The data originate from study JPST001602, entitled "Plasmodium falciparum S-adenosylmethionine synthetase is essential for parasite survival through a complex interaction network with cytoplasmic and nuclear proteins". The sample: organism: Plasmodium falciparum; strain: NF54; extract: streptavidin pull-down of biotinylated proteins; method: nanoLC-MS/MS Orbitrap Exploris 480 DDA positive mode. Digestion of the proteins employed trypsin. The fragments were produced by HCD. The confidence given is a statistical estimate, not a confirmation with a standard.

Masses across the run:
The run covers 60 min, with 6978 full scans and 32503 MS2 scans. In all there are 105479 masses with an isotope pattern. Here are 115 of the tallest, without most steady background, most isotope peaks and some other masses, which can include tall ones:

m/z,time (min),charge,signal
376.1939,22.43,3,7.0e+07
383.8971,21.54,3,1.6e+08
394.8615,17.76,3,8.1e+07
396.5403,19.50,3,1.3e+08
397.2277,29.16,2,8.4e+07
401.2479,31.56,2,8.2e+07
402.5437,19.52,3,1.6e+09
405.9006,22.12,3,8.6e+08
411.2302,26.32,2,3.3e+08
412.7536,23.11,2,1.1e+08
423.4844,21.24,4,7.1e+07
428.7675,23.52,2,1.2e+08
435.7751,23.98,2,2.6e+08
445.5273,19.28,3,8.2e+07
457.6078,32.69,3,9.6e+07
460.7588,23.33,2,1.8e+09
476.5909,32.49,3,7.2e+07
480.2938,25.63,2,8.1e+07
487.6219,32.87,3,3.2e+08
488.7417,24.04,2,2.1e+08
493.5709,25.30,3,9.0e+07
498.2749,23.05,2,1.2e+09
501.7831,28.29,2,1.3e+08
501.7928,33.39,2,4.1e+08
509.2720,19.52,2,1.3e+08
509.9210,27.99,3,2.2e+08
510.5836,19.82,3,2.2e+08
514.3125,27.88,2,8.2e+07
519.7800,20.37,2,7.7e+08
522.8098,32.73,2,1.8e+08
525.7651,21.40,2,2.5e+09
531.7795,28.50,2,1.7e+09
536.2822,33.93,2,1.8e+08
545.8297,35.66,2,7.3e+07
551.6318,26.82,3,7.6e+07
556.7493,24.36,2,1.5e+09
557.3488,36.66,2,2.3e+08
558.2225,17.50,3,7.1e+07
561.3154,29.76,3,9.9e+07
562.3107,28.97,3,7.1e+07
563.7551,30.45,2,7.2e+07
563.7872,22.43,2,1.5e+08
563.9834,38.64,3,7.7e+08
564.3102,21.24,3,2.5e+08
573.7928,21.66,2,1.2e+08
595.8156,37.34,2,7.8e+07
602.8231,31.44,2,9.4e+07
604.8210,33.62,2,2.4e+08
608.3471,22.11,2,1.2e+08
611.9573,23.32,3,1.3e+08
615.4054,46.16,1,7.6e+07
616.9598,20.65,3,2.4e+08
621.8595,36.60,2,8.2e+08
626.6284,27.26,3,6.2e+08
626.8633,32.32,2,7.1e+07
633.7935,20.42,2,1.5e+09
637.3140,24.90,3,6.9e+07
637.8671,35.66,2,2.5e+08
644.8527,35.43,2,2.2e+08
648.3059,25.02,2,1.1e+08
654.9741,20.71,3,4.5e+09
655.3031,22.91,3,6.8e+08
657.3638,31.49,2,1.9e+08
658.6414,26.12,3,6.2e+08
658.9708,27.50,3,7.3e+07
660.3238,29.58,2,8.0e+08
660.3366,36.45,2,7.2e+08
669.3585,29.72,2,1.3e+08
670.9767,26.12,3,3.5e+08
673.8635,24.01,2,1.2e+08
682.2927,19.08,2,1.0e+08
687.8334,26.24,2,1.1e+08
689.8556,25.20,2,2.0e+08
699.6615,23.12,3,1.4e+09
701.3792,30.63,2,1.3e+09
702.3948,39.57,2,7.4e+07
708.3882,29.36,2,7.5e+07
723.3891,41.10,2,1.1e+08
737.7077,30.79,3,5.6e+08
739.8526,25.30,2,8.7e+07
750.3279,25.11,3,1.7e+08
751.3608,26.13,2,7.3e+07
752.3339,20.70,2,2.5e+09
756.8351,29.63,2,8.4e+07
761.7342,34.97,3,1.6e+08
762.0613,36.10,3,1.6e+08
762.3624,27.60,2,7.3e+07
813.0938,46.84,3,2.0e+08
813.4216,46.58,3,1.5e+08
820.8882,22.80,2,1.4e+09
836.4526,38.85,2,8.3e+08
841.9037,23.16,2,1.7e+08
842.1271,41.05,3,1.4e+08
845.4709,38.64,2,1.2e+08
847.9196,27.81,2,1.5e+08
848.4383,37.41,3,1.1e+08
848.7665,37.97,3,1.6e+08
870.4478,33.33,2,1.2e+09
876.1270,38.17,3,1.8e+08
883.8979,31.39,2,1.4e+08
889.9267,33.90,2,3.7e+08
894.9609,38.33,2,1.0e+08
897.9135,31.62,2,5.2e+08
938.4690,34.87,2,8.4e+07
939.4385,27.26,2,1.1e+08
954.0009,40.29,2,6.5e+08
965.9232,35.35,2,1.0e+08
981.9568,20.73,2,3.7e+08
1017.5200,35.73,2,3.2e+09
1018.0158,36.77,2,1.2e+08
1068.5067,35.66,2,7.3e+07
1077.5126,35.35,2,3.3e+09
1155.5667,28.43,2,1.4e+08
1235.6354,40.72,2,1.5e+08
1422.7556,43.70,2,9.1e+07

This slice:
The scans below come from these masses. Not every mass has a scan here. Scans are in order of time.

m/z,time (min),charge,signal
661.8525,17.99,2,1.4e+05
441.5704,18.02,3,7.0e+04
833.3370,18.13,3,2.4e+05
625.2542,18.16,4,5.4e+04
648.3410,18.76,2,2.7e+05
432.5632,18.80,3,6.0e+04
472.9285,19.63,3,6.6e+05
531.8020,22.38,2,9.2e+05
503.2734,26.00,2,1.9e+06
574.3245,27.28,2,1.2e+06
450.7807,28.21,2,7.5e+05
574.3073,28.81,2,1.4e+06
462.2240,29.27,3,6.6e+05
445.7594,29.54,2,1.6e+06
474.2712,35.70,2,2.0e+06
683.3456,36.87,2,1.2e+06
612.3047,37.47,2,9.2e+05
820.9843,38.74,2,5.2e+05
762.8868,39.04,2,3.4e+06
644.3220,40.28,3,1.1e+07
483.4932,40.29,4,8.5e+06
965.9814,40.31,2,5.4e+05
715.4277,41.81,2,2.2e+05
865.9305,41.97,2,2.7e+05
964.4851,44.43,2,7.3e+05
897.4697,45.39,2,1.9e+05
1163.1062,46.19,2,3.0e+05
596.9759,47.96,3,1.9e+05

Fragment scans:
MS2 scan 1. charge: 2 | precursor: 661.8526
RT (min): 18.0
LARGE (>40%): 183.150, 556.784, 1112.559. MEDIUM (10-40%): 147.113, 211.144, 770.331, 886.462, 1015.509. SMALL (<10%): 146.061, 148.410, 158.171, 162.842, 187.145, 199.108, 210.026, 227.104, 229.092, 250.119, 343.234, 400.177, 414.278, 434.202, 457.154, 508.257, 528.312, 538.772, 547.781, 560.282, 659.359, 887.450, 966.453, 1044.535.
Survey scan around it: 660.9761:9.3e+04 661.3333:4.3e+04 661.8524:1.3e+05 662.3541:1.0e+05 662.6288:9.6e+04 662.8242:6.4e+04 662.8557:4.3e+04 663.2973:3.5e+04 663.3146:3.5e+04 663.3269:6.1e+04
Peak assignments: 147.113 y1; 183.150 a2; 199.108 int(PE-CO); 211.144 b2; 227.104 int(PE); 343.234 y3; 457.154 int(PEDD); 508.257 y9++; 528.312 y5; 547.781 y10-H2O++; 556.784 y10++; 886.462 y8; 1015.509 y9; 1112.559 y10
Candidates, best first:
1. PIPEDDKNAPVK, 99%

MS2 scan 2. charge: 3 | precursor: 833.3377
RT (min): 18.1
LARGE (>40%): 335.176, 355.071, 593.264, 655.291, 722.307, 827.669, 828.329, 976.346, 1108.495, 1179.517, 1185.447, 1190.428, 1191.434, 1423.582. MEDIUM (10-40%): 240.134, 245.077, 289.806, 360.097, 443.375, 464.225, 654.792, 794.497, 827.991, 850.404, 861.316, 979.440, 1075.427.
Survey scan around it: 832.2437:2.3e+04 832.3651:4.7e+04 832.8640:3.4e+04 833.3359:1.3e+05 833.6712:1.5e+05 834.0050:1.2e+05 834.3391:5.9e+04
Peak assignments: 240.134 b2-H2O; 245.077 int(ED); 335.176 y3; 464.225 y4; 593.264 y5; 654.792 y11++; 655.291 y11++ M+1; 722.307 y6; 827.669 parent-NH3+++; 850.404 y7; 861.316 b7; 976.346 b8; 979.440 y8; 1075.427 b9; 1108.495 y9; 1179.517 y10; 1185.447 y20++; 1190.428 b10; 1191.434 b10 M+1; 1423.582 y12
Candidates, best first:
1. KEEDDDEDVDEAEEKEEEGMK, 99%

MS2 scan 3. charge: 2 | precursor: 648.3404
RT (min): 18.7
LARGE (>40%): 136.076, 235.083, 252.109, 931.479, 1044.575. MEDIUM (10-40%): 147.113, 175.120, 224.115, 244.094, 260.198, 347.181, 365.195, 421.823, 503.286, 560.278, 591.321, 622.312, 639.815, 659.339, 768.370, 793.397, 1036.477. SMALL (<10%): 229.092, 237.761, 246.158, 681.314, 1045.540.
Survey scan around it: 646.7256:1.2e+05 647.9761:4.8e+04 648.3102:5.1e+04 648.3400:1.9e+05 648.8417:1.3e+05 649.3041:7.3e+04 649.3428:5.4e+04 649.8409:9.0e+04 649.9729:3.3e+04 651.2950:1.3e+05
Peak assignments: 147.113 y1; 224.115 a2; 229.092 int(NN); 235.083 b2-NH3; 244.094 int(NE); 252.109 b2; 260.198 y2; 347.181 b3-H2O; 365.195 b3; 503.286 y4; 591.321 y10++; 793.397 b7; 931.479 y8; 1036.477 b9; 1044.575 y9
Candidates, best first:
1. NHLSNNLNEIK, 99%

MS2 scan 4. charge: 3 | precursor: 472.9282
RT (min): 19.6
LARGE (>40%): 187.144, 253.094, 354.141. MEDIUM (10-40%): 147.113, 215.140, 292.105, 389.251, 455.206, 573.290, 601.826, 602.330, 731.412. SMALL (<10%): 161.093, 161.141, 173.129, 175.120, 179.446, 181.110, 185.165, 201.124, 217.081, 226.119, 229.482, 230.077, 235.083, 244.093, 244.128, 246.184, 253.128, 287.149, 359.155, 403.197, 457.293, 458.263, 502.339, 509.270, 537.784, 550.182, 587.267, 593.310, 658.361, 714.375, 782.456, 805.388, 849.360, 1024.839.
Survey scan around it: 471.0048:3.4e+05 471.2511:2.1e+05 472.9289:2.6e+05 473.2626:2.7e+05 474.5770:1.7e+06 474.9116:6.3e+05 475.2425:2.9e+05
Peak assignments: 147.113 y1; 187.144 a2; 215.140 b2; 287.149 b5++; 359.155 int(KDD); 389.251 y3; 458.263 b4; 502.339 y4; 537.784 y9++; 573.290 b5; 593.310 y10-NH3++; 601.826 y10++; 602.330 y10++ M+1; 658.361 y11++; 714.375 y6-NH3; 731.412 y6
Candidates, best first:
1. TLKDDIDNINKK, 99%

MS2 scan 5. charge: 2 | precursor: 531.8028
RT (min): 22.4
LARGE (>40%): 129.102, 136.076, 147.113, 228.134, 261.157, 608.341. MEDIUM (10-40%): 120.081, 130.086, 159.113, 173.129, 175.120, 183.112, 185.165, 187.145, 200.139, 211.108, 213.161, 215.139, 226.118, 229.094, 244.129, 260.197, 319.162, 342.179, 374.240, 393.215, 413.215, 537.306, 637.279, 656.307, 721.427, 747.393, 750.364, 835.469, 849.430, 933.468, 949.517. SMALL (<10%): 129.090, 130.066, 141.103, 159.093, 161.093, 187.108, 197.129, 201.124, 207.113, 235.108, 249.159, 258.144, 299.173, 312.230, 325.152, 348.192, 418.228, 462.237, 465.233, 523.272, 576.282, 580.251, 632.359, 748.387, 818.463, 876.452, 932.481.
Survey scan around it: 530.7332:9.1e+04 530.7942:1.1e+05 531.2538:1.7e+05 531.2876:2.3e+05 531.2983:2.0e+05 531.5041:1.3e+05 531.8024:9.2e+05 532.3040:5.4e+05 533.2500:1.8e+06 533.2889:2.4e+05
Peak assignments: 129.102 y1-H2O; 130.086 y1-NH3; 136.076 imm. Y; 147.113 y1; 200.139 a2; 207.113 int(AY-CO); 211.108 b2-NH3; 228.134 b2; 229.094 int(NN); 235.108 int(AY); 244.129 y2-NH3; 261.157 y2; 299.173 int(NIA); 325.152 b3-NH3; 342.179 b3; 348.192 int(IAY); 374.240 y3; 413.215 int(NNIA); 462.237 int(NIAY); 537.306 y4; 608.341 y5; 721.427 y6; 835.469 y7; 932.481 y8-NH3; 949.517 y8
Candidates, best first:
1. INNIAYINK, 99%

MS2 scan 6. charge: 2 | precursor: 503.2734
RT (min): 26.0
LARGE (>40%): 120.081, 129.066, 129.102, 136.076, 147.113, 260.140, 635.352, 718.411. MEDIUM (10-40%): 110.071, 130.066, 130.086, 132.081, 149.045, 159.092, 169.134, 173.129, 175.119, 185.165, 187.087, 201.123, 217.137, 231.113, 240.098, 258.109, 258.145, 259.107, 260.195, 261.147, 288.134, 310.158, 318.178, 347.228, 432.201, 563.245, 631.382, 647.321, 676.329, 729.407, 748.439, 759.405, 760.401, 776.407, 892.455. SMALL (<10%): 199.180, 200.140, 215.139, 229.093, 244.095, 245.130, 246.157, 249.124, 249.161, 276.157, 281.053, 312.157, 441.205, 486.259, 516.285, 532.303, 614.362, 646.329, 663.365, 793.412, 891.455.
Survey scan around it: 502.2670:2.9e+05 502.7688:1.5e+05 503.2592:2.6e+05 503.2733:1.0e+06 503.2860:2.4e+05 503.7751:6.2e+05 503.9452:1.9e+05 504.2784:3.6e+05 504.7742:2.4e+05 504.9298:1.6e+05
Peak assignments: 129.102 y1-H2O; 130.086 y1-NH3; 147.113 y1; 159.092 imm. W; 260.140 a2; 260.195 y2; 288.134 b2; 347.228 y3; 631.382 y6; 718.411 y7
Candidates, best first:
1. TWSGNLSLK, 99%

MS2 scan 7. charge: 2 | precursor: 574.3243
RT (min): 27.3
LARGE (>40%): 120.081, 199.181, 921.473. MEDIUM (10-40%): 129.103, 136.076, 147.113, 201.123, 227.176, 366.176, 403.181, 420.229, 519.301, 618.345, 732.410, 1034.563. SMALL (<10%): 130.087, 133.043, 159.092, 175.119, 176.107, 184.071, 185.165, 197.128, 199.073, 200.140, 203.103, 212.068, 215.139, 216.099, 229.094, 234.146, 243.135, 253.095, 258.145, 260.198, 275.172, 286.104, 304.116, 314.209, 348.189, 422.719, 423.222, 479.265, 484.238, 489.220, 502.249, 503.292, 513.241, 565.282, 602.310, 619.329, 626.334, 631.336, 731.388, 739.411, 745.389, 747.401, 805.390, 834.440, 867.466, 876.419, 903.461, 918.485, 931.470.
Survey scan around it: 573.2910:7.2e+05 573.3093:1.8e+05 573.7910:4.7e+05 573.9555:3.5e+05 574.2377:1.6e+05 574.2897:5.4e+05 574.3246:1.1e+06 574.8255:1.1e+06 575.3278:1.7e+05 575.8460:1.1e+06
Peak assignments: 129.103 y1-H2O; 130.087 y1-NH3; 133.043 imm. C(cam); 147.113 y1; 199.181 a2; 201.123 int(IS); 227.176 b2; 260.198 y2; 286.104 int(SSE-H2O); 304.116 int(SSE); 314.209 b3; 403.181 int(SSEV); 420.229 y3; 519.301 y4; 747.401 y6; 834.440 y7; 903.461 y8-H2O; 921.473 y8; 1034.563 y9
Candidates, best first:
1. IISSEVVC[+57.0215]LK, 99%

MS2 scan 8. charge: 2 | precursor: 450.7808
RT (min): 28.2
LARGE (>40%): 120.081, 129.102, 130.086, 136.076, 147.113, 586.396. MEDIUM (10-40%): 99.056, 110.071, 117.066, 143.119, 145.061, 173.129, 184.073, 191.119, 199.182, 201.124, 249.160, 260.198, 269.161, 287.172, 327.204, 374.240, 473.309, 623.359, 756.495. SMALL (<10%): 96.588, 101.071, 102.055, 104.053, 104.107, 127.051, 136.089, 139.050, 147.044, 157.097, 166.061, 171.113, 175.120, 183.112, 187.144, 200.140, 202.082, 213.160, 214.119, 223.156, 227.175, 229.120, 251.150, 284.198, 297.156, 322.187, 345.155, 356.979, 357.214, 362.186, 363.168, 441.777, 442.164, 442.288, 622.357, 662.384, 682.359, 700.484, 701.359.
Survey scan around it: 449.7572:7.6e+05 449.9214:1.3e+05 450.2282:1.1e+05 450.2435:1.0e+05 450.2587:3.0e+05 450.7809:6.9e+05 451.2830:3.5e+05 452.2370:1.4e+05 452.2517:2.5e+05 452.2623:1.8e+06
Peak assignments: 117.066 a2; 127.051 b2-H2O; 129.102 y1-H2O; 130.086 y1-NH3; 145.061 b2; 147.113 y1; 184.073 b3-H2O; 202.082 b3; 260.198 y2; 284.198 int(GIL); 297.156 b4-H2O; 327.204 int(LVN); 357.214 y3-NH3; 374.240 y3; 441.777 parent-H2O++; 473.309 y4; 586.396 y5; 623.359 b7-H2O; 756.495 y7
Candidates, best first:
1. GSGILVNLK, 99%

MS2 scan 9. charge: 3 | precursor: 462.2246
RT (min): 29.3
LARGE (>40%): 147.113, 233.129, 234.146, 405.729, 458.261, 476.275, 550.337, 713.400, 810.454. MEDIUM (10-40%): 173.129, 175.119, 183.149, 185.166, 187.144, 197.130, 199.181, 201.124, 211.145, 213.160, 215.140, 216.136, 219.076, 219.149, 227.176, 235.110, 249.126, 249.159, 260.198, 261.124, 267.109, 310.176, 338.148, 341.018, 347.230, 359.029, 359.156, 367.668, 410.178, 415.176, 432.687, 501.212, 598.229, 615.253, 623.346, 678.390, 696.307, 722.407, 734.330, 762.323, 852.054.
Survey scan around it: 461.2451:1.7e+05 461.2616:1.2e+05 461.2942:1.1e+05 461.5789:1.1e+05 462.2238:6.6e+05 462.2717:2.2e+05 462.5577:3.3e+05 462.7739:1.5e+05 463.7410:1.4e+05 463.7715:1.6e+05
Peak assignments: 147.113 y1; 216.136 y2-H2O; 234.146 y2; 338.148 b3; 347.230 y3; 415.176 int(HYN); 458.261 y4-H2O; 476.275 y4; 501.212 b4; 598.229 b5-NH3; 615.253 b5; 623.346 y5; 734.330 a6; 762.323 b6
Candidates, best first:
1. AEHYNFFELSK, 99%

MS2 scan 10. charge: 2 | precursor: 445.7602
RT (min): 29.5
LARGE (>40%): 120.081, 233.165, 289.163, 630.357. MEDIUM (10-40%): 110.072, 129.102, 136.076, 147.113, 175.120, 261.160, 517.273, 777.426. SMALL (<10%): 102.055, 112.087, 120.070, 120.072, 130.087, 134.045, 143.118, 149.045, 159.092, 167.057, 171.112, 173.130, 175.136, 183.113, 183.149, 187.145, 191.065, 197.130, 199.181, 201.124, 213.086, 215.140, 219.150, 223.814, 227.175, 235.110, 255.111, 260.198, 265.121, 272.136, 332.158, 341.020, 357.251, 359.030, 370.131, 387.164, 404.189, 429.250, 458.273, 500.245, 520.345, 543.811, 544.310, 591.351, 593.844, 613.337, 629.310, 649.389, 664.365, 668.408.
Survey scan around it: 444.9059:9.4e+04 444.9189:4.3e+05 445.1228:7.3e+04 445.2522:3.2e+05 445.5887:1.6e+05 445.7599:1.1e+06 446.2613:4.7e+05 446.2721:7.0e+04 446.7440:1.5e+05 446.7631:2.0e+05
Peak assignments: 112.087 imm. R-NH3; 120.081 imm. F; 175.120 y1; 199.181 int(IL-CO); 227.175 int(IL); 233.165 a2; 261.160 b2; 272.136 y2-NH3; 289.163 y2; 387.164 y3-NH3; 404.189 y3; 500.245 y4-NH3; 517.273 y4; 613.337 y5-NH3; 630.357 y5; 777.426 y6
Candidates, best first:
1. IFILDNR, 99%

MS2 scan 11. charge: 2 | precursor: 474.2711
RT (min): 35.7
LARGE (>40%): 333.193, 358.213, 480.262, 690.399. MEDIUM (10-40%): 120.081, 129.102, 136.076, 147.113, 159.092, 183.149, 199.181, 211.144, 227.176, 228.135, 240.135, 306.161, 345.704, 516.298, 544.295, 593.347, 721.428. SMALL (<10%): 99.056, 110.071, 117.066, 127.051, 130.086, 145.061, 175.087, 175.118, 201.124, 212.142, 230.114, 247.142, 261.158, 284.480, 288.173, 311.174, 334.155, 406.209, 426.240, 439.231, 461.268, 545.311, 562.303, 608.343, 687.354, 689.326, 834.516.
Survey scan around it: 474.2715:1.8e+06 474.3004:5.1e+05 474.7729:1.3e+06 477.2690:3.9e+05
Peak assignments: 117.066 a2; 120.081 imm. F; 127.051 b2-H2O; 129.102 y1-H2O; 130.086 y1-NH3; 145.061 b2; 147.113 y1; 159.092 imm. W; 183.149 int(IP-CO); 201.124 int(SI); 211.144 int(IP); 240.135 b3-H2O; 306.161 int(FW-CO); 333.193 y2; 334.155 int(FW); 345.704 y5++; 358.213 int(PLF); 480.262 y3; 544.295 int(PLFW); 593.347 y4; 690.399 y5
Candidates, best first:
1. GSIPLFWK, 99%

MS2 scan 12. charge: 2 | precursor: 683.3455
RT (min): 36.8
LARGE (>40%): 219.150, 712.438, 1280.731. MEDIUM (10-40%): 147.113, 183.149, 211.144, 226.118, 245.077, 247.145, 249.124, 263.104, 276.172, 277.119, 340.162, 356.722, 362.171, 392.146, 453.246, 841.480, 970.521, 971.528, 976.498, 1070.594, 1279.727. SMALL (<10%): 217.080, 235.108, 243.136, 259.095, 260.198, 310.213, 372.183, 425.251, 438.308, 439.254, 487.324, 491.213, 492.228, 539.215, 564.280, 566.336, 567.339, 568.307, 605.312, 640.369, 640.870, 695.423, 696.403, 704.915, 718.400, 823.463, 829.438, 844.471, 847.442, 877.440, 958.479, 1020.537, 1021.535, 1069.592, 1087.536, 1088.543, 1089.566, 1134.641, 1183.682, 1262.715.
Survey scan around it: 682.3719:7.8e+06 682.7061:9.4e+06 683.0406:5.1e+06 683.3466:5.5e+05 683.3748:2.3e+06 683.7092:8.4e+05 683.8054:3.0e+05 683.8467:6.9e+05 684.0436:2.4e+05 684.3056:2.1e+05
Peak assignments: 147.113 y1; 249.124 a2; 277.119 b2; 492.228 y4; 605.312 y5; 718.400 y6; 829.438 y7-H2O; 847.442 y7; 958.479 y8-H2O; 976.498 y8; 1089.566 y9
Candidates, best first:
1. EFLEELLTDEK, 90%
Likely also present: VFDEFKPLVEEPQNLIK, 3+, precursor 682.37. Ions: 247.145 b2; 260.198 y2; 362.171 b3; 487.324 y4; 491.213 b4; 712.438 y6; 841.480 y7; 970.521 y8; 1069.592 y9; 1279.727 y11

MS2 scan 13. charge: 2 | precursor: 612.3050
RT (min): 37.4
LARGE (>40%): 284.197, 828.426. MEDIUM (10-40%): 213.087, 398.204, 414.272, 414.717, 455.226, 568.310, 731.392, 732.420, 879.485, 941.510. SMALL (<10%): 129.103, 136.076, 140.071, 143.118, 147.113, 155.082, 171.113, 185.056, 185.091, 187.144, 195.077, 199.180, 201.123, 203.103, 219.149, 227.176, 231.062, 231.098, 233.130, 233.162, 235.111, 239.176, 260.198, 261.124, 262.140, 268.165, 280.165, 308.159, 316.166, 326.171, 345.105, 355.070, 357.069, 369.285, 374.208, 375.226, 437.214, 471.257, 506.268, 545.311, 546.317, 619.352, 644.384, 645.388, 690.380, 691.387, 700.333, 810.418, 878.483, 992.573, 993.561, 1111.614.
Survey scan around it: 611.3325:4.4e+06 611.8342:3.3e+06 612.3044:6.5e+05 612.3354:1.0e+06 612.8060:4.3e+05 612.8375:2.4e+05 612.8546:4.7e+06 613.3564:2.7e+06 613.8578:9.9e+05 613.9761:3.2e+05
Peak assignments: 129.103 y1-H2O; 147.113 y1; 231.062 b2; 262.140 y2; 345.105 b3; 375.226 y3; 506.268 y4; 619.352 y5; 700.333 b6-H2O; 993.561 y8
Candidates, best first:
1. DDNFILMLDK, 90%
Likely also present: ETLFSVMPGLK, 2+, precursor 611.33. Ions: 231.098 b2; 260.198 y2; 414.272 y4; 545.311 y5; 644.384 y6; 878.483 y8

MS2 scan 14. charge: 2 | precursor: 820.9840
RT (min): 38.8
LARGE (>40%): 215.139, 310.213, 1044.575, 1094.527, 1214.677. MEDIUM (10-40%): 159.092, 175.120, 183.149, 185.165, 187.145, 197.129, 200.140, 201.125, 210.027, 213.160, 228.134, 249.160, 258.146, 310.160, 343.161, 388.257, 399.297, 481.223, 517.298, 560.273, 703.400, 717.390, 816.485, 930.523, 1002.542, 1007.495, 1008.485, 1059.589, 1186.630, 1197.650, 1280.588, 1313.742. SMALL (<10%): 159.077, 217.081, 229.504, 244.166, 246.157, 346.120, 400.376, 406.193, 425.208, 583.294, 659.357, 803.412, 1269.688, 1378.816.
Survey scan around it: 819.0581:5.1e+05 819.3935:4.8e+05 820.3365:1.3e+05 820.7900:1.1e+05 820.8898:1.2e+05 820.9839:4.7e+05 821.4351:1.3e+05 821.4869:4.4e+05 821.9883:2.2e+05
Peak assignments: 185.165 int(LV-CO); 187.145 a2; 197.129 b2-H2O; 200.140 int(LN-CO); 201.125 int(LS); 213.160 int(LV); 215.139 b2; 228.134 int(LN); 258.146 y2-NH3; 310.213 b3-H2O; 388.257 y3; 517.298 y4; 703.400 y6; 816.485 y7; 930.523 y8; 1044.575 y9; 1197.650 y11-NH3; 1214.677 y11; 1313.742 y12
Candidates, best first:
1. LTLVGLNNLSVELQK, 99%

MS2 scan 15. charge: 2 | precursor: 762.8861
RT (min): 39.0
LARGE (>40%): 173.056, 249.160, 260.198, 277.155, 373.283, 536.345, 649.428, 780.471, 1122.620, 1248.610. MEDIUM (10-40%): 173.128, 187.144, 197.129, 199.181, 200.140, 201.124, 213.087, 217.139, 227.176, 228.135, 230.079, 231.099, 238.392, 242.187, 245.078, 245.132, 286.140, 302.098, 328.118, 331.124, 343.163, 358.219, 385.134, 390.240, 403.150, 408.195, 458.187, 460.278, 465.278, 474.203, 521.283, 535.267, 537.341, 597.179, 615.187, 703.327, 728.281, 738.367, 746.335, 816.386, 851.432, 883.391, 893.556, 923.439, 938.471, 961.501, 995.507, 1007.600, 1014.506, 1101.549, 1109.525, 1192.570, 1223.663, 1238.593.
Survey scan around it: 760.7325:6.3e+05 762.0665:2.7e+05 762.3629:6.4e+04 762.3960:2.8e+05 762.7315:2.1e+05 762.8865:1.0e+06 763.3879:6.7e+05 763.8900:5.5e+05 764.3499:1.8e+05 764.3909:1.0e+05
Peak assignments: 173.056 b2; 199.181 int(II-CO); 200.140 int(NL-CO); 213.087 int(ET-H2O); 217.139 int(LM-CO); 227.176 int(II); 228.135 int(NL); 230.079 int(DN); 231.099 int(ET); 242.187 y2-H2O; 245.078 int(DE); 245.132 int(LM); 249.160 int(IY-CO); 260.198 y2; 277.155 int(IY); 302.098 b3; 331.124 int(TDN); 343.163 int(DNL); 358.219 int(LMI); 373.283 y3; 385.134 b4-H2O; 390.240 int(IYI); 403.150 b4; 408.195 int(MIY); 474.203 int(DNLM); 521.283 int(LMIY); 536.345 y4; 615.187 b6-NH3; 649.428 y5; 728.281 b7-NH3; 780.471 y6; 893.556 y7; 1007.600 y8; 1122.620 y9; 1223.663 y10
Candidates, best first:
1. GDETDNLMIYIIK, 99%

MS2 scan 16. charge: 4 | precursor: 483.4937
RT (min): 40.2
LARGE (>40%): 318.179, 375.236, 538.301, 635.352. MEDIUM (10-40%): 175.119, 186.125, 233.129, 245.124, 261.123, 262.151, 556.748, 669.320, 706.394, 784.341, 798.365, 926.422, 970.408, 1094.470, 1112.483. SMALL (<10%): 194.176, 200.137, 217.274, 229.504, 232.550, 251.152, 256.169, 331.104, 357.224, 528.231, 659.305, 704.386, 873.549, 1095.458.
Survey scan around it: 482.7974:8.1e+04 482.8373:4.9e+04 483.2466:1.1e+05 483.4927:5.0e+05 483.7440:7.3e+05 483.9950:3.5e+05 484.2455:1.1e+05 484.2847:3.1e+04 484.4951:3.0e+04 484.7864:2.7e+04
Peak assignments: 175.119 y1; 233.129 int(PY-CO); 245.124 y2-NH3; 256.169 b3; 261.123 int(PY); 262.151 y2; 318.179 y5++; 357.224 y3-H2O; 375.236 y3; 538.301 y4; 635.352 y5; 669.320 b6; 706.394 y6; 798.365 b7; 926.422 b8; 1094.470 b10-H2O; 1095.458 b10-NH3; 1112.483 b10
Candidates, best first:
1. AALELFEQEGLAPYLSR, carrying an aluminium ion in place of three protons (+23.958 Da) at an undetermined site, 90%

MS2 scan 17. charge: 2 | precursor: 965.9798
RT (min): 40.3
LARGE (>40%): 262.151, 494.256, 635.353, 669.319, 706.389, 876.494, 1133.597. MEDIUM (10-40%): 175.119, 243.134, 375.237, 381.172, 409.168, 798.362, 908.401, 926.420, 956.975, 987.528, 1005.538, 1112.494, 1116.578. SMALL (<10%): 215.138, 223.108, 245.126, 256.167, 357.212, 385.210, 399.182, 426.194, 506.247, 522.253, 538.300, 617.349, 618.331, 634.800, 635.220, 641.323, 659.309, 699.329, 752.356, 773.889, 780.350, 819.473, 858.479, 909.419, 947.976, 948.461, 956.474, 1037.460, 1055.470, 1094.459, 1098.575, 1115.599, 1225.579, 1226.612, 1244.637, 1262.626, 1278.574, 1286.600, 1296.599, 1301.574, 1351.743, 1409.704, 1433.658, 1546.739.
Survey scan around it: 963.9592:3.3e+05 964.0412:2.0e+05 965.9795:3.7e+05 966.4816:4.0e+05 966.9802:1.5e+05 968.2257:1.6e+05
The same neutral mass and time as scan 16, whose b7, b8, b10, y2, y3, y4, y5 and y6 are here too. So this is probably the same peptide, although on its own this scan gives no match.
Peak assignments: no ion series assigned
Candidates, best first: no peptide assigned

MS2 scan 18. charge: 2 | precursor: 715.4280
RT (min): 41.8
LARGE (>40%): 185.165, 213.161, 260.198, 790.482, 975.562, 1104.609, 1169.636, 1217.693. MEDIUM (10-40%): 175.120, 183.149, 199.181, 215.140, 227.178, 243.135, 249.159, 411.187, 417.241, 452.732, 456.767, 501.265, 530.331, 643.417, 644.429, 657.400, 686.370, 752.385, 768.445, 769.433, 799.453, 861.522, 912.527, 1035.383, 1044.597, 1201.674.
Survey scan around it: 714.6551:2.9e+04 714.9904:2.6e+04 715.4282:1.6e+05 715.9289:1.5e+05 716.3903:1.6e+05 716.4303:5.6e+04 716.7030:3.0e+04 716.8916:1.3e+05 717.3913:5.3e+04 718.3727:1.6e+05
Peak assignments: 175.120 y1; 185.165 a2; 199.181 int(II-CO); 213.161 b2; 215.140 int(LE-CO); 227.178 int(II); 243.135 int(LE); 530.331 y4; 643.417 y5; 769.433 b7-H2O; 790.482 y6; 861.522 y7; 975.562 y8; 1104.609 y9; 1217.693 y10
Candidates, best first:
1. LVLENAFIIIER, 99%

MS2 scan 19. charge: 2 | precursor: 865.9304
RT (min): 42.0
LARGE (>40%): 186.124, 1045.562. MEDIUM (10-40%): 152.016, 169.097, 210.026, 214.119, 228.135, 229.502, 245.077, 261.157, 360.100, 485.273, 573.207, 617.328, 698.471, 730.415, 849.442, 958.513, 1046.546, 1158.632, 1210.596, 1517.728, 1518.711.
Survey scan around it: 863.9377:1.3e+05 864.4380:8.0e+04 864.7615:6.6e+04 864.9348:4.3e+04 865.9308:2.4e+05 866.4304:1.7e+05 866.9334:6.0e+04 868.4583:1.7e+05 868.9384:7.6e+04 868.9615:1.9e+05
Peak assignments: 186.124 a2; 214.119 b2; 228.135 int(LN); 245.077 int(DE); 261.157 y2; 485.273 y4-H2O; 573.207 b5; 617.328 y5; 730.415 y6; 958.513 y8; 1045.562 y9; 1158.632 y10; 1517.728 y13
Candidates, best first:
1. NVDDEISDILNEINK, 99%

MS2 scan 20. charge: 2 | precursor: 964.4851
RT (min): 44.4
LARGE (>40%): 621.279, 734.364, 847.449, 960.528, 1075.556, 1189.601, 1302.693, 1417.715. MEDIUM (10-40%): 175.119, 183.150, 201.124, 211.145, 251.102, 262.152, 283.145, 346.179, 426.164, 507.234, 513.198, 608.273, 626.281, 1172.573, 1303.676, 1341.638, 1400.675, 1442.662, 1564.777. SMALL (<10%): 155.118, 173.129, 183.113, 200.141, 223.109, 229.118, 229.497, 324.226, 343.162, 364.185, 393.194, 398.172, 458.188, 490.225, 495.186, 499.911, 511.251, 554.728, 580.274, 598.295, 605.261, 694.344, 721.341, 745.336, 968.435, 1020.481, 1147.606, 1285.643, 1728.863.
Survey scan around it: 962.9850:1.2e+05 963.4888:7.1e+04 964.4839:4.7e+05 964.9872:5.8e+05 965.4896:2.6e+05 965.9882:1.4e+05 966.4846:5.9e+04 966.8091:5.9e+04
Peak assignments: 173.129 a2; 175.119 y1; 183.113 b2-H2O; 201.124 b2; 223.109 int(SY-CO); 229.118 int(DL); 251.102 int(SY); 262.152 y2; 343.162 int(DLN); 346.179 b3-H2O; 364.185 b3; 393.194 y3; 398.172 int(SYF); 426.164 int(YFD); 458.188 int(DLND); 507.234 y4; 511.251 b4; 513.198 int(SYFD); 608.273 b5-H2O; 621.279 y5; 626.281 b5; 734.364 y6; 847.449 y7; 960.528 y8; 968.435 b8; 1075.556 y9; 1172.573 y10-NH3; 1189.601 y10; 1285.643 y11-NH3; 1302.693 y11; 1400.675 y12-NH3; 1417.715 y12; 1564.777 y13
Candidates, best first:
1. LSYFDLNDLILNNMSR, 99%

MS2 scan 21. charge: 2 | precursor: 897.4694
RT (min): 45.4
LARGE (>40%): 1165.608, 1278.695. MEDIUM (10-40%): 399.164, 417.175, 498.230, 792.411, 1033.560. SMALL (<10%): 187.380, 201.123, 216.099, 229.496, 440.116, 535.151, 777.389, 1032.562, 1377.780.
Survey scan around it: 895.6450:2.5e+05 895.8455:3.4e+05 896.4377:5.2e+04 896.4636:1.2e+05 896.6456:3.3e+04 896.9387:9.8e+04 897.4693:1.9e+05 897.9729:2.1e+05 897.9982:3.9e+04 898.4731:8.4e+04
Peak assignments: 201.123 int(TV); 216.099 int(NT); 399.164 b4-H2O; 417.175 b4; 498.230 b5-H2O; 792.411 y6; 1165.608 y9; 1278.695 y10
Candidates, best first:
1. SNNTVLPYLPMLFER, 90%

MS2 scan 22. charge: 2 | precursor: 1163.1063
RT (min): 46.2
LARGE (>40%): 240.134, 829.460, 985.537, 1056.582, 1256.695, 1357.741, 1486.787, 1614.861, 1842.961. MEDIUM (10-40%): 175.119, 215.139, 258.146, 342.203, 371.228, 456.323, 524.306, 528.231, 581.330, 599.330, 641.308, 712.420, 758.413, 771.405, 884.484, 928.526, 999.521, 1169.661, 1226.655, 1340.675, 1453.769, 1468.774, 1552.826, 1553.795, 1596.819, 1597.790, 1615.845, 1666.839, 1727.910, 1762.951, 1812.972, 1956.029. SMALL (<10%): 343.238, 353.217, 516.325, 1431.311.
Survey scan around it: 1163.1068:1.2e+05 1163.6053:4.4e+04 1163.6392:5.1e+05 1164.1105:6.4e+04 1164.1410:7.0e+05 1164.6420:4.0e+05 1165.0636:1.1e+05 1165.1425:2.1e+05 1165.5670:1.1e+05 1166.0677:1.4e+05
Peak assignments: 215.139 a2; 342.203 int(LDL); 528.231 b5-H2O; 641.308 b6-H2O; 771.405 y6; 884.484 y7; 985.537 b9; 999.521 y8; 1226.655 y10; 1340.675 y11; 1453.769 y12; 1552.826 y13; 1762.951 y15-NH3
Candidates, best first:
1. ELTSDLNVLNNLDLFNYSIK, 90%
Likely also present: GTVLLDLQETSLAGVANQLLDR, 2+, precursor 1163.64. Ions: 175.119 y1; 258.146 b3; 371.228 b4; 712.420 b7; 758.413 y6; 928.526 y8; 1056.582 y10; 1169.661 y11; 1256.695 y12; 1357.741 y13; 1486.787 y14; 1842.961 y17

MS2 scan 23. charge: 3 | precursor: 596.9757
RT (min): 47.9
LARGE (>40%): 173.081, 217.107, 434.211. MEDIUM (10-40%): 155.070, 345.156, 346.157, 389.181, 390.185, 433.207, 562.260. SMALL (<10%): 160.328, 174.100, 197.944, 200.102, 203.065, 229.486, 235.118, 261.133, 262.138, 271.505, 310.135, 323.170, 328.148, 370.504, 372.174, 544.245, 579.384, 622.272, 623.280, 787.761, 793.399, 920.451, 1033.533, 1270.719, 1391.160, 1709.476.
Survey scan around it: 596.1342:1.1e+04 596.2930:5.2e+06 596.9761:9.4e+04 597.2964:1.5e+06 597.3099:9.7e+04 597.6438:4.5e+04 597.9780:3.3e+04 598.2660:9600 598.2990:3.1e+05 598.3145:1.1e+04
Peak assignments: no ion series assigned
Candidates, best first: no reliable match

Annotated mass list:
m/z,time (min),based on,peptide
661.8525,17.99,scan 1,PIPEDDKNAPVK
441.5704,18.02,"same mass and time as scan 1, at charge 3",PIPEDDKNAPVK
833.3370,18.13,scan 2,KEEDDDEDVDEAEEKEEEGMK
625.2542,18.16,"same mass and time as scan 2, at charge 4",KEEDDDEDVDEAEEKEEEGMK
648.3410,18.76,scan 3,NHLSNNLNEIK
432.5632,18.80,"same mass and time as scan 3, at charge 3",NHLSNNLNEIK
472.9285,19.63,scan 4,TLKDDIDNINKK
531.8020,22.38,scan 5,INNIAYINK
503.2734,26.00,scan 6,TWSGNLSLK
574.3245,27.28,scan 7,IISSEVVC[+57.0215]LK
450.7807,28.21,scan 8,GSGILVNLK
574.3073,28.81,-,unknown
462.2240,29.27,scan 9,AEHYNFFELSK
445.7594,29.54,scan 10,IFILDNR
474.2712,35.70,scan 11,GSIPLFWK
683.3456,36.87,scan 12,EFLEELLTDEK
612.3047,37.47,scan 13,DDNFILMLDK
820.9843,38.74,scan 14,LTLVGLNNLSVELQK
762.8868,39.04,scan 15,GDETDNLMIYIIK
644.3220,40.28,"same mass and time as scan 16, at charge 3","AALELFEQEGLAPYLSR plus an aluminium ion in place of three protons (+23.958 Da), site not determined"
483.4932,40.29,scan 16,AALELFEQEGLAPYLSR with an aluminium ion in place of three protons (+23.958 Da); the site is not settled
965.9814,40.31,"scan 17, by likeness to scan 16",AALELFEQEGLAPYLSR + an aluminium ion in place of three protons (+23.958 Da) (site open)
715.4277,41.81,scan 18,LVLENAFIIIER
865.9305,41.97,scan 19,NVDDEISDILNEINK
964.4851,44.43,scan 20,LSYFDLNDLILNNMSR
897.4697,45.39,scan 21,SNNTVLPYLPMLFER
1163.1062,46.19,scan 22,ELTSDLNVLNNLDLFNYSIK
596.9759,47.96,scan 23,unknown